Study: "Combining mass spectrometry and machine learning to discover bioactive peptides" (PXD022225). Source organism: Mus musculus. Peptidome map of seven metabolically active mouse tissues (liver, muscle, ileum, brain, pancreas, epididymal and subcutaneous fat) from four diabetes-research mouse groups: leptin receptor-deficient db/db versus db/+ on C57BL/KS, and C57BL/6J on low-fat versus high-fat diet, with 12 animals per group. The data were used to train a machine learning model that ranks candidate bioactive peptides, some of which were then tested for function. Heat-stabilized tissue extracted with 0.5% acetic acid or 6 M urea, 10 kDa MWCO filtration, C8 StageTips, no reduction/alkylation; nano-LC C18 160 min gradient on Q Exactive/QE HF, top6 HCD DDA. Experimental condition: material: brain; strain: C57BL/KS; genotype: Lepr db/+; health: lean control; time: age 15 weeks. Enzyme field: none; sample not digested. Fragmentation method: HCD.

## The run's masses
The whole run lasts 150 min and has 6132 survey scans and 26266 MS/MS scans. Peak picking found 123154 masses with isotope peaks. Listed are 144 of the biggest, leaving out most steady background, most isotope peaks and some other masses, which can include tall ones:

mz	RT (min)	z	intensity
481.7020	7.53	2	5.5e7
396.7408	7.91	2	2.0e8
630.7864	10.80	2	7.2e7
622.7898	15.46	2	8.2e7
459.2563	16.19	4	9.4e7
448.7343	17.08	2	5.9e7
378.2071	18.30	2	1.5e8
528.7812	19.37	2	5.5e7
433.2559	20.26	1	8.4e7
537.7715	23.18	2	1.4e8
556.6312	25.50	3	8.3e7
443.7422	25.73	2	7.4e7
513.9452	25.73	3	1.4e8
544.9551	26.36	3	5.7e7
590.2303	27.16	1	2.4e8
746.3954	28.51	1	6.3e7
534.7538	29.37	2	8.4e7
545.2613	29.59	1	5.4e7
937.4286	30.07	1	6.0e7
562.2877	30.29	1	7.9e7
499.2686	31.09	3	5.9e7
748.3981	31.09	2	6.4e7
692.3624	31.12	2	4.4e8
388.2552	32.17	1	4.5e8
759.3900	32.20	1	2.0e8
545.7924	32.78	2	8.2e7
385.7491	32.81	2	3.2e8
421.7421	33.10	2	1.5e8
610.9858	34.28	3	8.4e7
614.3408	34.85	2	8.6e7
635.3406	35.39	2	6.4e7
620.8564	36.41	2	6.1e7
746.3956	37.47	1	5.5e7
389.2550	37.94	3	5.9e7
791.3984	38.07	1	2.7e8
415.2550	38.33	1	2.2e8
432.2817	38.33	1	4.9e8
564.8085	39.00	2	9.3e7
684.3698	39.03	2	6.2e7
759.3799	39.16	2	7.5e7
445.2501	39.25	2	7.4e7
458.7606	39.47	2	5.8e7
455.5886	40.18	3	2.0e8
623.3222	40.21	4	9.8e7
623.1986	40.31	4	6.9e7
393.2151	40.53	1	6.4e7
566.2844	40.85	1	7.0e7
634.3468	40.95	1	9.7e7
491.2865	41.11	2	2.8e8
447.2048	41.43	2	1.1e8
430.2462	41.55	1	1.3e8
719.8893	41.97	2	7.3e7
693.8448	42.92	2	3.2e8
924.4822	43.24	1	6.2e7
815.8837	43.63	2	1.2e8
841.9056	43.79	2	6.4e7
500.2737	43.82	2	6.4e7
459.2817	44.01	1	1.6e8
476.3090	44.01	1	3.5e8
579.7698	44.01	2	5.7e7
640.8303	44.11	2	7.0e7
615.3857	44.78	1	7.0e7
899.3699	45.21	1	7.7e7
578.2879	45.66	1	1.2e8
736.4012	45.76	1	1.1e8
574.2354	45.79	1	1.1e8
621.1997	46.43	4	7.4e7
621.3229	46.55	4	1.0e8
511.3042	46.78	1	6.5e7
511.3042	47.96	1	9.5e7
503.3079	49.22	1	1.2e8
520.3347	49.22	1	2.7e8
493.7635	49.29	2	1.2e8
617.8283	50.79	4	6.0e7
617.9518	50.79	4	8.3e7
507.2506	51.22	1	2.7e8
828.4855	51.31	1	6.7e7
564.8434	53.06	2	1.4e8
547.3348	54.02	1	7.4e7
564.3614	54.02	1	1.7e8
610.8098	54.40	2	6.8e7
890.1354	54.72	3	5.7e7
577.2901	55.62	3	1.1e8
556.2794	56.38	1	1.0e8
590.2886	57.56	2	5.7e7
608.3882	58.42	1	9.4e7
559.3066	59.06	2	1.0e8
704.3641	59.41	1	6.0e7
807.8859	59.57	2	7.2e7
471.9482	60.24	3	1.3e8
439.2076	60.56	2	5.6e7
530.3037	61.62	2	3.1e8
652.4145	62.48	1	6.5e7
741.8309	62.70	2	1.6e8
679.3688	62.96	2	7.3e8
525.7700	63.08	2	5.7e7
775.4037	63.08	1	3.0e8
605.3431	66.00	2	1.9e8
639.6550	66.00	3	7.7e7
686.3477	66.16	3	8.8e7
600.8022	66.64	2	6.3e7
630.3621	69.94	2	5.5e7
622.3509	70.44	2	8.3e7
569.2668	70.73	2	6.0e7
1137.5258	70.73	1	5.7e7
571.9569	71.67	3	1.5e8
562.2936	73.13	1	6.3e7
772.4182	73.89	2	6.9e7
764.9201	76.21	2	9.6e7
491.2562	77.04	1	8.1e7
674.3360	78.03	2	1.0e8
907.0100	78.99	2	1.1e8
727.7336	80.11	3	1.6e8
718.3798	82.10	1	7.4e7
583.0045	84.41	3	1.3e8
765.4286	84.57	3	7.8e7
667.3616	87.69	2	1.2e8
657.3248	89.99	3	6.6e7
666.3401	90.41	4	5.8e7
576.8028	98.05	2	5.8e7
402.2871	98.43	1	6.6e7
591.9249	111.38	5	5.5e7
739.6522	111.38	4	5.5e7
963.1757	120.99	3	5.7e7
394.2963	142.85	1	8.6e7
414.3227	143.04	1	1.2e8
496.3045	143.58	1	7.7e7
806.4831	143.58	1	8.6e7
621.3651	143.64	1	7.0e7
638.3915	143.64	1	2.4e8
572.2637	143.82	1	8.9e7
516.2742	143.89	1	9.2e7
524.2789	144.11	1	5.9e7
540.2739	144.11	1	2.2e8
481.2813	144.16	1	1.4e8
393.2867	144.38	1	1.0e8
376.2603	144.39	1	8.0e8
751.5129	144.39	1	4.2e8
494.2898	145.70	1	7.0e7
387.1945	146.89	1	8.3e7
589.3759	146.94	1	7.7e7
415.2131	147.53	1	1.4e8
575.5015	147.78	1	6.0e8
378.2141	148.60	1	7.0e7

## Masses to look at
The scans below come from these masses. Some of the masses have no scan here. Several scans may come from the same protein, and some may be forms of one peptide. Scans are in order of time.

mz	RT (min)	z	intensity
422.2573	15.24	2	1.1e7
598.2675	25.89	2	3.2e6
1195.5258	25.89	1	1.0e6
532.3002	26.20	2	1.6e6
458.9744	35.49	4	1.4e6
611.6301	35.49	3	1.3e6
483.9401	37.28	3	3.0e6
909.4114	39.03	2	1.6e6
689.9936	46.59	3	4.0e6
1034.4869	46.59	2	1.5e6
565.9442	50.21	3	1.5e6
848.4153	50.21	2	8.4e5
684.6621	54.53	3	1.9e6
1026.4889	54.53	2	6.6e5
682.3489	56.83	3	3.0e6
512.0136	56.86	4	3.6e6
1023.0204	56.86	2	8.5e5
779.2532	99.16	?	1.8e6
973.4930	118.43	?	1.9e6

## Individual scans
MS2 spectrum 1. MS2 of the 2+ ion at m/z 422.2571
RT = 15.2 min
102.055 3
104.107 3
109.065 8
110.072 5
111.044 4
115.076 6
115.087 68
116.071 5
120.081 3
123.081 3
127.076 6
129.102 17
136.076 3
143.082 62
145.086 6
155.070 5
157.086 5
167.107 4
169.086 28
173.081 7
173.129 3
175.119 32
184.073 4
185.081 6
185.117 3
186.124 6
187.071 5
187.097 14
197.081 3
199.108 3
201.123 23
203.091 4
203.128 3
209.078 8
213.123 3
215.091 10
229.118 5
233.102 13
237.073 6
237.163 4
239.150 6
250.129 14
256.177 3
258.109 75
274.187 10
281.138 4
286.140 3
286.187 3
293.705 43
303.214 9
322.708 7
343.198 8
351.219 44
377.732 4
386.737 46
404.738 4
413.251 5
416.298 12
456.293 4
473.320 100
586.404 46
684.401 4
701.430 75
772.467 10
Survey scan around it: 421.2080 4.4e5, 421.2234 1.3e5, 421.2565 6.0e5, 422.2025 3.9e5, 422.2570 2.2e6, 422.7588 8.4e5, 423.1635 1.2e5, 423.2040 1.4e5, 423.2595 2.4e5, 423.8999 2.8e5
Peak identities: 175.119 = y1 +R; 303.214 = y2 +K; 416.298 = y3 +L; 473.320 = y4 +G; 237.163 = y4++; 586.404 = y5 +L; 293.705 = y5++; 701.430 = y6 +D; 351.219 = y6++; 772.467 = y7 +A; 386.737 = y7++; 143.082 = b2 +AA; 258.109 = b3 +D; 286.187 = y2-NH3; 456.293 = y4-NH3; 684.401 = y6-NH3; 377.732 = y7-H2O++; 115.087 = a2; 413.251 = precursor-H2O++; 187.071 = int(AD); 201.123 = int(DL-CO); 229.118 = int(DL); 286.140 = int(DLG)
Best match: AADLGLKR, near certain
Source protein: Adenosine 5'-monophosphoramidase HINT1 (Hint1, P70349)

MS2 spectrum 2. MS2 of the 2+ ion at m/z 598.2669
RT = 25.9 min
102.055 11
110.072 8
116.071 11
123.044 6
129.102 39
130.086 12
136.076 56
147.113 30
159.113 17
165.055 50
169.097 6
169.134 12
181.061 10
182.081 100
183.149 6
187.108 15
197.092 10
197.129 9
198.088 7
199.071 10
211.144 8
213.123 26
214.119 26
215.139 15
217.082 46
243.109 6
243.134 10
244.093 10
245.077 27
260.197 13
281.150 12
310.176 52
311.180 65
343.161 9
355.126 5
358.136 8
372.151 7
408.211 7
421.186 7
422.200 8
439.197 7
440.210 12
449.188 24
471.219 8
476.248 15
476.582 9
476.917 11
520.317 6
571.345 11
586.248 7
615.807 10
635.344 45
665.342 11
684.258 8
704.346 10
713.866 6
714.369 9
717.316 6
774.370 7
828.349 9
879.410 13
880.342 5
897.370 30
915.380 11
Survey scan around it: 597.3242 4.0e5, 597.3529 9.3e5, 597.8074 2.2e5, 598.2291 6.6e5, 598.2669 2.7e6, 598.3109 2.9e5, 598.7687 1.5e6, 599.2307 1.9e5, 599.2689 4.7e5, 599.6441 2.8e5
Peak identities: 182.081 = y1 +Y; 281.150 = y2 +V; 214.119 = b2 +VN; 343.161 = b3 +E; 471.219 = b5 +GA; 586.248 = b6 +D; 828.349 = b9 +GGQ; 915.380 = b10 +S; 197.092 = b2-NH3; 897.370 = b10-H2O; 243.109 = int(GGQ); 244.093 = int(GAD); 358.136 = int(DGGQ); 372.151 = int(NEGA); 102.055 = imm E; 136.076 = imm Y
Best match: VNEGADGGQSVY, near certain
Source protein: Adenosine 5'-monophosphoramidase HINT1 (Hint1, P70349)

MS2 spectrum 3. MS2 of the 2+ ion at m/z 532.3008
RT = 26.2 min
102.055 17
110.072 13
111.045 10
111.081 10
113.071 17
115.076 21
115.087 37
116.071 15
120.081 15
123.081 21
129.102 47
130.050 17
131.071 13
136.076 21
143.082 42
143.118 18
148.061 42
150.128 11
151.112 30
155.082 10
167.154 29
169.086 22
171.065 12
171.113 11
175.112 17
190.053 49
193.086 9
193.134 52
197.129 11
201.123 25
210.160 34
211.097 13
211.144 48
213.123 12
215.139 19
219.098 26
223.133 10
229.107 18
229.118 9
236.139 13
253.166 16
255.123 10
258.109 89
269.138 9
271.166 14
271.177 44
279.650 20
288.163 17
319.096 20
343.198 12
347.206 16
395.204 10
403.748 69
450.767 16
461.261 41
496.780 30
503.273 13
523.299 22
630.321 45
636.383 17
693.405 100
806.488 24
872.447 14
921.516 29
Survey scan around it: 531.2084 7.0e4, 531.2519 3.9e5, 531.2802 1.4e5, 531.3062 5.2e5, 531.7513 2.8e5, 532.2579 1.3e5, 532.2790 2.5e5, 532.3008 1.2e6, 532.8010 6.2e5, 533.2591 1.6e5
Compared with scan 1, the neutral mass is about 220.09 Da heavier. Recurring here: that scan's b2 and b3. Shifted by that mass, divided by the ion's charge: that scan's y1 to 395.204 (y3 here), y2 to 523.299 (y4 here), y3 to 636.383 (y5 here), y4 to 693.405 (y6 here), y4++ to 347.206 (y6++ here).
Peak identities: 395.204 = y3 +RGY; 523.299 = y4 +K; 636.383 = y5 +L; 693.405 = y6 +G; 347.206 = y6++; 806.488 = y7 +L; 403.748 = y7++; 921.516 = y8 +D; 461.261 = y8++; 496.780 = y9++ +A; 143.082 = b2 +AA; 258.109 = b3 +D; 115.087 = a2; 136.076 = imm Y
Best match: AADLGLKRGY, near certain
Source protein: Adenosine 5'-monophosphoramidase HINT1 (Hint1, P70349)

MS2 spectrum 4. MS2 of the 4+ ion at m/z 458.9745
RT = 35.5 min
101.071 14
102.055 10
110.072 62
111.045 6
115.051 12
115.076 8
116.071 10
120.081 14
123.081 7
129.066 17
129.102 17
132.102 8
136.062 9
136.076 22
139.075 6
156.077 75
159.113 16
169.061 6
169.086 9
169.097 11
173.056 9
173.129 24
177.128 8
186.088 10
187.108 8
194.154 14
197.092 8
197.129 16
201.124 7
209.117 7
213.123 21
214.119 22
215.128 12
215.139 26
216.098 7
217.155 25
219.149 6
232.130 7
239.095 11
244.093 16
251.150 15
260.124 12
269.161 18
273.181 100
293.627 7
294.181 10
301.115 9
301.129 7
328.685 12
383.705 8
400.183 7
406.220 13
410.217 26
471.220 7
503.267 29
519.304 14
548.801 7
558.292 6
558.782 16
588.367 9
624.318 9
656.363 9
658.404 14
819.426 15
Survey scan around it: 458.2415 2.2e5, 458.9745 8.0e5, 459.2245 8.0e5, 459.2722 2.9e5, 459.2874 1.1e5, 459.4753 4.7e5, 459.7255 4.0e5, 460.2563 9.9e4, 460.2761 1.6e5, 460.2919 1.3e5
Relative to scan 2, this peptide measures about 637.35 Da heavier. The peaks in common include that scan's b2 and b5. Shifted by that mass: that scan's y1 to 819.426 (y6 here).
Peak identities: 156.077 = y1 +H; 269.161 = y2 +L; 406.220 = y3 +H; 136.076 = y3+++; 519.304 = y4 +I; 656.363 = y5 +H; 328.685 = y5++; 819.426 = y6 +Y; 410.217 = y6++; 503.267 = y8++ +SV; 624.318 = y11++ +GGQ; 214.119 = b2 +VN; 400.183 = b4 +EG; 471.220 = b5 +A; 251.150 = y2-H2O; 558.292 = y9-H2O++; 558.782 = y9-NH3++; 197.092 = b2-NH3; 244.093 = int(GAD); 301.115 = int(NEG); 101.071 = imm Q; 102.055 = imm E; 110.072 = imm H
Best match: VNEGADGGQSVYHIHLH, near certain
Source protein: Adenosine 5'-monophosphoramidase HINT1 (Hint1, P70349)

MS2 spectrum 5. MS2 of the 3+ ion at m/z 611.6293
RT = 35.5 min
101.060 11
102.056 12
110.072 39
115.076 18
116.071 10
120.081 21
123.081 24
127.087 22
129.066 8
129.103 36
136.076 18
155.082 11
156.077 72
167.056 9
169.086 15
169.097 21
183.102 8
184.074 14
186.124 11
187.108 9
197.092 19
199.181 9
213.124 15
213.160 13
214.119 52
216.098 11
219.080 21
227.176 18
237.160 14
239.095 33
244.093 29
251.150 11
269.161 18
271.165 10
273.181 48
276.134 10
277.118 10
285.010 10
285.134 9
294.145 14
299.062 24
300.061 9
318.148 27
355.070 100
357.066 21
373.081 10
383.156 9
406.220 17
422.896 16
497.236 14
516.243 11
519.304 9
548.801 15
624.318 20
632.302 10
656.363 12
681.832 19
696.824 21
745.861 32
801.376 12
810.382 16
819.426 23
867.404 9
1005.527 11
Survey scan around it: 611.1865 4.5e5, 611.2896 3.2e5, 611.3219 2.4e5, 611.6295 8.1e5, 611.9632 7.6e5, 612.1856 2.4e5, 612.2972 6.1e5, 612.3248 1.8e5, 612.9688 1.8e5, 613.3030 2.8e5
Same neutral mass as scan 4, in a different charge state and at about the same time. Shared peaks include that scan's b2, y1, y2, y3, y4, y5, y6 and y11++.
Peak identities: 156.077 = y1 +H; 269.161 = y2 +L; 406.220 = y3 +H; 519.304 = y4 +I; 656.363 = y5 +H; 819.426 = y6 +Y; 1005.527 = y8 +SV; 624.318 = y11++ +GGQ; 681.832 = y12++ +D; 745.861 = y14++ +GA; 810.382 = y15++ +E; 867.404 = y16++ +N; 214.119 = b2 +VN; 251.150 = y2-H2O; 801.376 = y15-H2O++; 197.092 = b2-NH3; 383.156 = b4-NH3; 186.124 = a2; 244.093 = int(GAD); 102.056 = imm E; 110.072 = imm H; 136.076 = imm Y
Best match: VNEGADGGQSVYHIHLH, near certain
Source protein: Adenosine 5'-monophosphoramidase HINT1 (Hint1, P70349)

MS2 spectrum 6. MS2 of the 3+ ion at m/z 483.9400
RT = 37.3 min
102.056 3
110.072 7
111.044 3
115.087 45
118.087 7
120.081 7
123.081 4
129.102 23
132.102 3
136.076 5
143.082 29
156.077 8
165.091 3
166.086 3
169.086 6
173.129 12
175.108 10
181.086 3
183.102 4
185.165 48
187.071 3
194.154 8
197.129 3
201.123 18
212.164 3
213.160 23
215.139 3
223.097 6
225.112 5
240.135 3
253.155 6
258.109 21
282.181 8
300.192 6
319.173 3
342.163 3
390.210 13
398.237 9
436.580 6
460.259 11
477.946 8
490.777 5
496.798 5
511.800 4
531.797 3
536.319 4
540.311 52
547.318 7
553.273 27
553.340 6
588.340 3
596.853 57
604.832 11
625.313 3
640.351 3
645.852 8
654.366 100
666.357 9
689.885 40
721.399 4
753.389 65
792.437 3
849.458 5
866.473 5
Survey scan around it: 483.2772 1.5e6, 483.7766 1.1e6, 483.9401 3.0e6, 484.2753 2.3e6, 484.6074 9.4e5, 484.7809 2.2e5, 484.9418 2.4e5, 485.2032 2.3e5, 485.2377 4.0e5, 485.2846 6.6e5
Against scan 3, this peptide measures about 386.21 Da heavier. Shared peaks include scan 3's b2 and b3. Shifted by that mass, divided by the ion's charge: that scan's y6++ to 540.311 (y9++ here), y7++ to 596.853 (y10++ here), y8++ to 654.366 (y11++ here), y9++ to 689.885 (y12++ here).
Peak identities: 118.087 = y1 +V; 625.313 = y5; 511.800 = y8++ +LKR; 540.311 = y9++ +G; 596.853 = y10++ +L; 398.237 = y10+++; 654.366 = y11++ +D; 436.580 = y11+++; 689.885 = y12++ +A; 460.259 = y12+++; 143.082 = b2 +AA; 258.109 = b3 +D; 531.797 = y9-NH3++; 588.340 = y10-NH3++; 645.852 = y11-NH3++; 115.087 = a2; 187.071 = int(AD); 136.076 = imm Y
Best match: AADLGLKRGYRMV, near certain
Source protein: Adenosine 5'-monophosphoramidase HINT1 (Hint1, P70349)

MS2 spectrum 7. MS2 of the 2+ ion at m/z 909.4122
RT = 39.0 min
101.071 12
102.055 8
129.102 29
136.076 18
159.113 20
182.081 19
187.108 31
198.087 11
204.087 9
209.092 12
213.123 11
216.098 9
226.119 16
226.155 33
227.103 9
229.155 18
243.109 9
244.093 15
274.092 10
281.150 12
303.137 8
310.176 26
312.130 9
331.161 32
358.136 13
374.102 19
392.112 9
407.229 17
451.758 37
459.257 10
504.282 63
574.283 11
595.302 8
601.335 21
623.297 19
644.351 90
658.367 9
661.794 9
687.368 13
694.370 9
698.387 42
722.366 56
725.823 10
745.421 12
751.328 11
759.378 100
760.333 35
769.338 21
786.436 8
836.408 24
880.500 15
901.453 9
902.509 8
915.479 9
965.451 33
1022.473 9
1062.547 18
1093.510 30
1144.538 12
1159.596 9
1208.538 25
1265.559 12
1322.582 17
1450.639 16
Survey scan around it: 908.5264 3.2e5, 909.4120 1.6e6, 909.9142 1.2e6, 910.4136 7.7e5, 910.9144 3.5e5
Relative to scan 2, this peptide measures about 622.29 Da heavier. The peaks in common include that scan's y1 and y2. Moved by the same mass: that scan's b2 to 836.408 (b7 here), b3 to 965.451 (b8 here), b5 to 1093.510 (b10 here), b6 to 1208.538 (b11 here), b9 to 1450.639 (b14 here).
Peak identities: 182.081 = y1 +Y; 281.150 = y2 +V; 623.297 = b5; 722.366 = b6 +V; 836.408 = b7 +N; 965.451 = b8 +E; 1022.473 = b9 +G; 1093.510 = b10 +A; 1208.538 = b11 +D; 1265.559 = b12 +G; 1322.582 = b13 +G; 661.794 = b13++; 1450.639 = b14 +Q; 725.823 = b14++; 769.338 = b15++ +S; 658.367 = b6-CH4SO; 901.453 = b8-CH4SO; 1144.538 = b11-CH4SO; 760.333 = b15-H2O++; 595.302 = a5; 694.370 = a6; 243.109 = int(GGQ); 244.093 = int(GAD); 358.136 = int(DGGQ); 101.071 = imm Q; 102.055 = imm E; 136.076 = imm Y
Best match: GYRM[Oxidation]VVNEGADGGQSVY, near certain
Source protein: Adenosine 5'-monophosphoramidase HINT1 (Hint1, P70349)

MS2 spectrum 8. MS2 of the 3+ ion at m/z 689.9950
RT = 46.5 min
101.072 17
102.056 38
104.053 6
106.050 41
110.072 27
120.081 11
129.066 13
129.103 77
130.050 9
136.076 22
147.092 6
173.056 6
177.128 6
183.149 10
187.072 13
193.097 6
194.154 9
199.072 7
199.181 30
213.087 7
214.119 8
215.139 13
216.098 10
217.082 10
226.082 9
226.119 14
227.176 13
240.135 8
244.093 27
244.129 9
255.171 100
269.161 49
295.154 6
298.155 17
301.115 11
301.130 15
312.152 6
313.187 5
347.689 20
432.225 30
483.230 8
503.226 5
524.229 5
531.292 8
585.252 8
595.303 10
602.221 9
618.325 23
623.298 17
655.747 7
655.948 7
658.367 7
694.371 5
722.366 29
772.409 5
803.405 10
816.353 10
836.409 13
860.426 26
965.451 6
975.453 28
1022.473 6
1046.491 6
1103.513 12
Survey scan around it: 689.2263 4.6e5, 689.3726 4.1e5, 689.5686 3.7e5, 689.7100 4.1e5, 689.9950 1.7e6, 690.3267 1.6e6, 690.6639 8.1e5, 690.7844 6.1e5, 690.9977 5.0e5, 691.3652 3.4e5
Compared with scan 7, the neutral mass is about 250.15 Da heavier. Shared peaks include that scan's b5, b6, b7, b8 and b9. Shifted by that mass: that scan's y1 to 432.225 (y3 here), y2 to 531.292 (y4 here).
Peak identities: 269.161 = y2 +HI; 432.225 = y3 +Y; 531.292 = y4 +V; 618.325 = y5 +S; 803.405 = y7 +GQ; 860.426 = y8 +G; 975.453 = y9 +D; 1046.491 = y10 +A; 1103.513 = y11 +G; 524.229 = b4; 623.298 = b5 +V; 312.152 = b5++; 722.366 = b6 +V; 836.409 = b7 +N; 965.451 = b8 +E; 483.230 = b8++; 1022.473 = b9 +G; 658.367 = b6-CH4SO; 772.409 = b7-CH4SO; 503.226 = b9-NH3++; 193.097 = a2; 595.303 = a5; 694.371 = a6; 244.093 = int(GAD); 301.115 = int(NEG); 313.187 = int(VVN); 101.072 = imm Q; 102.056 = imm E; 104.053 = imm M; 110.072 = imm H; 136.076 = imm Y
Best match: GYRM[Oxidation]VVNEGADGGQSVYHI, near certain
Source protein: Adenosine 5'-monophosphoramidase HINT1 (Hint1, P70349)

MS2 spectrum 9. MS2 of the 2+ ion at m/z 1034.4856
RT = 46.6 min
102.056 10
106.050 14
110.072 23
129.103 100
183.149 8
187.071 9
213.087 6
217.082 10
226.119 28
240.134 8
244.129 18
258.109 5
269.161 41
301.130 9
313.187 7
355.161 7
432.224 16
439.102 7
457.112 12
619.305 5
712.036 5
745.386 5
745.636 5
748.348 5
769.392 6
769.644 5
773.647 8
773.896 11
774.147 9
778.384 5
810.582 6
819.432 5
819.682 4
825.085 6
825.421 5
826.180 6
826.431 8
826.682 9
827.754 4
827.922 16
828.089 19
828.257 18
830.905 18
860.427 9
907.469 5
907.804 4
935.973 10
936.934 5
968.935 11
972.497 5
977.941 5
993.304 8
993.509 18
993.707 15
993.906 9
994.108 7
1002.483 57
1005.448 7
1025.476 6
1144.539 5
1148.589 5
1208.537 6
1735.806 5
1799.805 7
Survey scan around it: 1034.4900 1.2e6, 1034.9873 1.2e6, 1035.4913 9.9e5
Same neutral mass as scan 8, in a different charge state and at about the same time. Shared peaks include scan 8's y2, y3 and y8.
Peak identities: 269.161 = y2 +HI; 432.224 = y3 +Y; 860.427 = y8; 1208.537 = b11; 1799.805 = b17; 968.935 = b18++ +H; 1005.448 = b9-NH3; 1144.539 = b11-CH4SO; 1735.806 = b17-CH4SO; 1002.483 = precursor-CH4SO++; 1025.476 = precursor-H2O++; 102.056 = imm E; 110.072 = imm H
Best match: GYRM[Oxidation]VVNEGADGGQSVYHI, toss-up
Source protein: Adenosine 5'-monophosphoramidase HINT1 (Hint1, P70349), if the peptide is right

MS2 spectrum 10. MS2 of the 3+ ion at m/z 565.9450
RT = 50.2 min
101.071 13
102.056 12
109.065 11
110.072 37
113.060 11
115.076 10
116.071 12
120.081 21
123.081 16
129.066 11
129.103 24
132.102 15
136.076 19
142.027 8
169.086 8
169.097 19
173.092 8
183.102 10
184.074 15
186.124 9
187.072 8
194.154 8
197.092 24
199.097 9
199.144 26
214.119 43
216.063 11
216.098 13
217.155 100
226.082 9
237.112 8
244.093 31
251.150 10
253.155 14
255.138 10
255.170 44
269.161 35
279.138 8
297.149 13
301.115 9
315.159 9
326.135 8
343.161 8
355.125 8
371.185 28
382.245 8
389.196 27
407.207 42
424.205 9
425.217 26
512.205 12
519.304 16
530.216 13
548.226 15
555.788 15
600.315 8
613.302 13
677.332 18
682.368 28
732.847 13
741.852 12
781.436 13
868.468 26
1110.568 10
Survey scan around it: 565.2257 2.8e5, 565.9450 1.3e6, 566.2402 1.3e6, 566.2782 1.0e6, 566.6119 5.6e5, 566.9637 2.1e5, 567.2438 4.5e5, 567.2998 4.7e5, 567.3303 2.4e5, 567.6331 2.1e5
Compared with scan 5, this peptide measures about 137.05 Da lighter. The peaks in common include that scan's b2. Moved by the same mass: that scan's y3 to 269.161 (y2 here), y4 to 382.245 (y3 here), y5 to 519.304 (y4 here), y6 to 682.368 (y5 here), y8 to 868.468 (y7 here).
Peak identities: 132.102 = y1 +L; 269.161 = y2 +H; 382.245 = y3 +I; 519.304 = y4 +H; 682.368 = y5 +Y; 781.436 = y6 +V; 868.468 = y7 +S; 1110.568 = y10 +GGQ; 555.788 = y10++; 613.302 = y11++ +D; 677.332 = y13++ +GA; 741.852 = y14++ +E; 214.119 = b2 +VN; 343.161 = b3 +E; 251.150 = y2-H2O; 732.847 = y14-H2O++; 197.092 = b2-NH3; 326.135 = b3-NH3; 186.124 = a2; 244.093 = int(GAD); 301.115 = int(NEG); 101.071 = imm Q; 102.056 = imm E; 110.072 = imm H; 136.076 = imm Y
Best match: VNEGADGGQSVYHIHL, near certain
Source protein: Adenosine 5'-monophosphoramidase HINT1 (Hint1, P70349)

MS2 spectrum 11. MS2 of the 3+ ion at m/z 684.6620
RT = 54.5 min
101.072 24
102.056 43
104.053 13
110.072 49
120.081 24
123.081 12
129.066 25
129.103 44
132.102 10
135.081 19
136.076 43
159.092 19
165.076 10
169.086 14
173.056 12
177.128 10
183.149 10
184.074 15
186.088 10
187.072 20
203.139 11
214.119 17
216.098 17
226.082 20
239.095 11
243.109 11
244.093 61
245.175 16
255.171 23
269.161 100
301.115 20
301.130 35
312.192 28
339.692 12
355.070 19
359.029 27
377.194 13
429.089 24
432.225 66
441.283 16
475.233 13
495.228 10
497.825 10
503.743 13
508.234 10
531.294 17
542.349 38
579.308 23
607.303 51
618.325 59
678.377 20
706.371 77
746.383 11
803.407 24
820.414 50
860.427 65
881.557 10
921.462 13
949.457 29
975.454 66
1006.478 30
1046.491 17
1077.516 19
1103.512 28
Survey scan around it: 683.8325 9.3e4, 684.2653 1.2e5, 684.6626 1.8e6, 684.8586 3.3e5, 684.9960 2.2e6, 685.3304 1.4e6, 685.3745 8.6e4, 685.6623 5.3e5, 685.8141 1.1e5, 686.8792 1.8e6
Compared with scan 8, the neutral mass is about 16.00 Da lighter. Shared peaks include that scan's y3, y4, y5, y7, y8, y9, y10 and y11. Shifted by that mass: scan 8's b4 to 508.234, b5 to 607.303, b6 to 706.371, b7 to 820.414, b8 to 949.457.
Peak identities: 132.102 = y1 +I; 269.161 = y2 +H; 432.225 = y3 +Y; 531.294 = y4 +V; 618.325 = y5 +S; 746.383 = y6 +Q; 803.407 = y7 +G; 860.427 = y8 +G; 975.454 = y9 +D; 1046.491 = y10 +A; 1103.512 = y11 +G; 377.194 = b3 +GYR; 508.234 = b4 +M; 607.303 = b5 +V; 706.371 = b6 +V; 820.414 = b7 +N; 949.457 = b8 +E; 475.233 = b8++; 1006.478 = b9 +G; 503.743 = b9++; 1077.516 = b10 +A; 495.228 = b9-NH3++; 579.308 = a5; 678.377 = a6; 921.462 = a8; 129.066 = int(GA); 173.056 = int(DG); 186.088 = int(GQ); 187.072 = int(EG); 214.119 = int(VN); 216.098 = int(QS); 226.082 = int(NE-H2O); 243.109 = int(GGQ); 244.093 = int(NE); 301.115 = int(NEG); 301.130 = int(YH); 101.072 = imm Q; 102.056 = imm E; 104.053 = imm M; 110.072 = imm H; 136.076 = imm Y
Best match: GYRMVVNEGADGGQSVYHI, near certain
Source protein: Adenosine 5'-monophosphoramidase HINT1 (Hint1, P70349)

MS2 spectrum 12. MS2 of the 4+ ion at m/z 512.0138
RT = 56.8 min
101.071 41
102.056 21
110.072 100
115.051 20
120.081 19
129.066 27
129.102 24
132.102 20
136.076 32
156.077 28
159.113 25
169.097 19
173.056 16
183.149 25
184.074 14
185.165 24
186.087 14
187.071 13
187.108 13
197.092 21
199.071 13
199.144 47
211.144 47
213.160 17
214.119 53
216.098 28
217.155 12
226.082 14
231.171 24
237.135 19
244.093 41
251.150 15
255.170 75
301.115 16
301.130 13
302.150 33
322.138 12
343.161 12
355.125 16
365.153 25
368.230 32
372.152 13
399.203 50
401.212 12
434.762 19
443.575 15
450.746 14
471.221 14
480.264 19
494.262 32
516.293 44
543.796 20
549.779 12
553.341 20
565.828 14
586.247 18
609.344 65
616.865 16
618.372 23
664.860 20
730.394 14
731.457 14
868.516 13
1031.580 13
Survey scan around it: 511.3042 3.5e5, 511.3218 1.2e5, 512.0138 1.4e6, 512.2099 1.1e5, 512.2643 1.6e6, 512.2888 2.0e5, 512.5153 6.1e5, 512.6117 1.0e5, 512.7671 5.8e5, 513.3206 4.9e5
Compared with scan 4, the neutral mass is about 212.16 Da heavier. The peaks in common include that scan's b2 and b5. Moved by the same mass, divided by the ion's charge: scan 4's y1 to 368.230 (y3 here), y3 to 618.372 (y5 here), y4 to 731.457 (y6 here), y5 to 868.516 (y7 here), y5++ to 434.762 (y7++ here).
Peak identities: 132.102 = y1 +L; 231.171 = y2 +V; 368.230 = y3 +H; 618.372 = y5 +HL; 731.457 = y6 +I; 868.516 = y7 +H; 434.762 = y7++; 1031.580 = y8 +Y; 516.293 = y8++; 565.828 = y9++ +V; 609.344 = y10++ +S; 730.394 = y13++ +GGQ; 214.119 = b2 +VN; 343.161 = b3 +E; 471.221 = b5 +GA; 586.247 = b6 +D; 213.160 = y2-H2O; 664.860 = y11-NH3++; 197.092 = b2-NH3; 244.093 = int(GAD); 301.115 = int(NEG); 372.152 = int(NEGA); 101.071 = imm Q; 102.056 = imm E; 110.072 = imm H; 136.076 = imm Y
Best match: VNEGADGGQSVYHIHLHVL, near certain
Source protein: Adenosine 5'-monophosphoramidase HINT1 (Hint1, P70349)

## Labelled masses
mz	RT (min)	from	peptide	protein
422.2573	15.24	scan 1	AADLGLKR	Hint1
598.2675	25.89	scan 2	VNEGADGGQSVY	Hint1
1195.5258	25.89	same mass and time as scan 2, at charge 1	VNEGADGGQSVY	Hint1
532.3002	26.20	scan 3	AADLGLKRGY	Hint1
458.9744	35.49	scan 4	VNEGADGGQSVYHIHLH	Hint1
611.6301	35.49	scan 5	VNEGADGGQSVYHIHLH	Hint1
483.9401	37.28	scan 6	AADLGLKRGYRMV	Hint1
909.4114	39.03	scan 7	GYRM[Oxidation]VVNEGADGGQSVY	Hint1
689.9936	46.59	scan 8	GYRM[Oxidation]VVNEGADGGQSVYHI	Hint1
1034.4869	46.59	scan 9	GYRM[Oxidation]VVNEGADGGQSVYHI (uncertain)	Hint1, if the peptide is right
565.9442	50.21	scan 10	VNEGADGGQSVYHIHL	Hint1
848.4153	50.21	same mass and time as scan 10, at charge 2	VNEGADGGQSVYHIHL	Hint1
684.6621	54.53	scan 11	GYRMVVNEGADGGQSVYHI	Hint1
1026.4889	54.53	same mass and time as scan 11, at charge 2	GYRMVVNEGADGGQSVYHI	Hint1
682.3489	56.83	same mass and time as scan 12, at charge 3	VNEGADGGQSVYHIHLHVL	Hint1
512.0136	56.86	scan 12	VNEGADGGQSVYHIHLHVL	Hint1
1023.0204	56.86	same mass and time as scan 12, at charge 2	VNEGADGGQSVYHIHLHVL	Hint1
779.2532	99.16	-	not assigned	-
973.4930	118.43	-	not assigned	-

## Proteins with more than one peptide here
- Scans 1, 2, 3, 4, 5, 6, 7, 8, 10, 11 and 12: 9 peptides of Adenosine 5'-monophosphoramidase HINT1 (Hint1, P70349). These scans cover residues 85-116 of its 126 residues. Scan 9 may belong here too.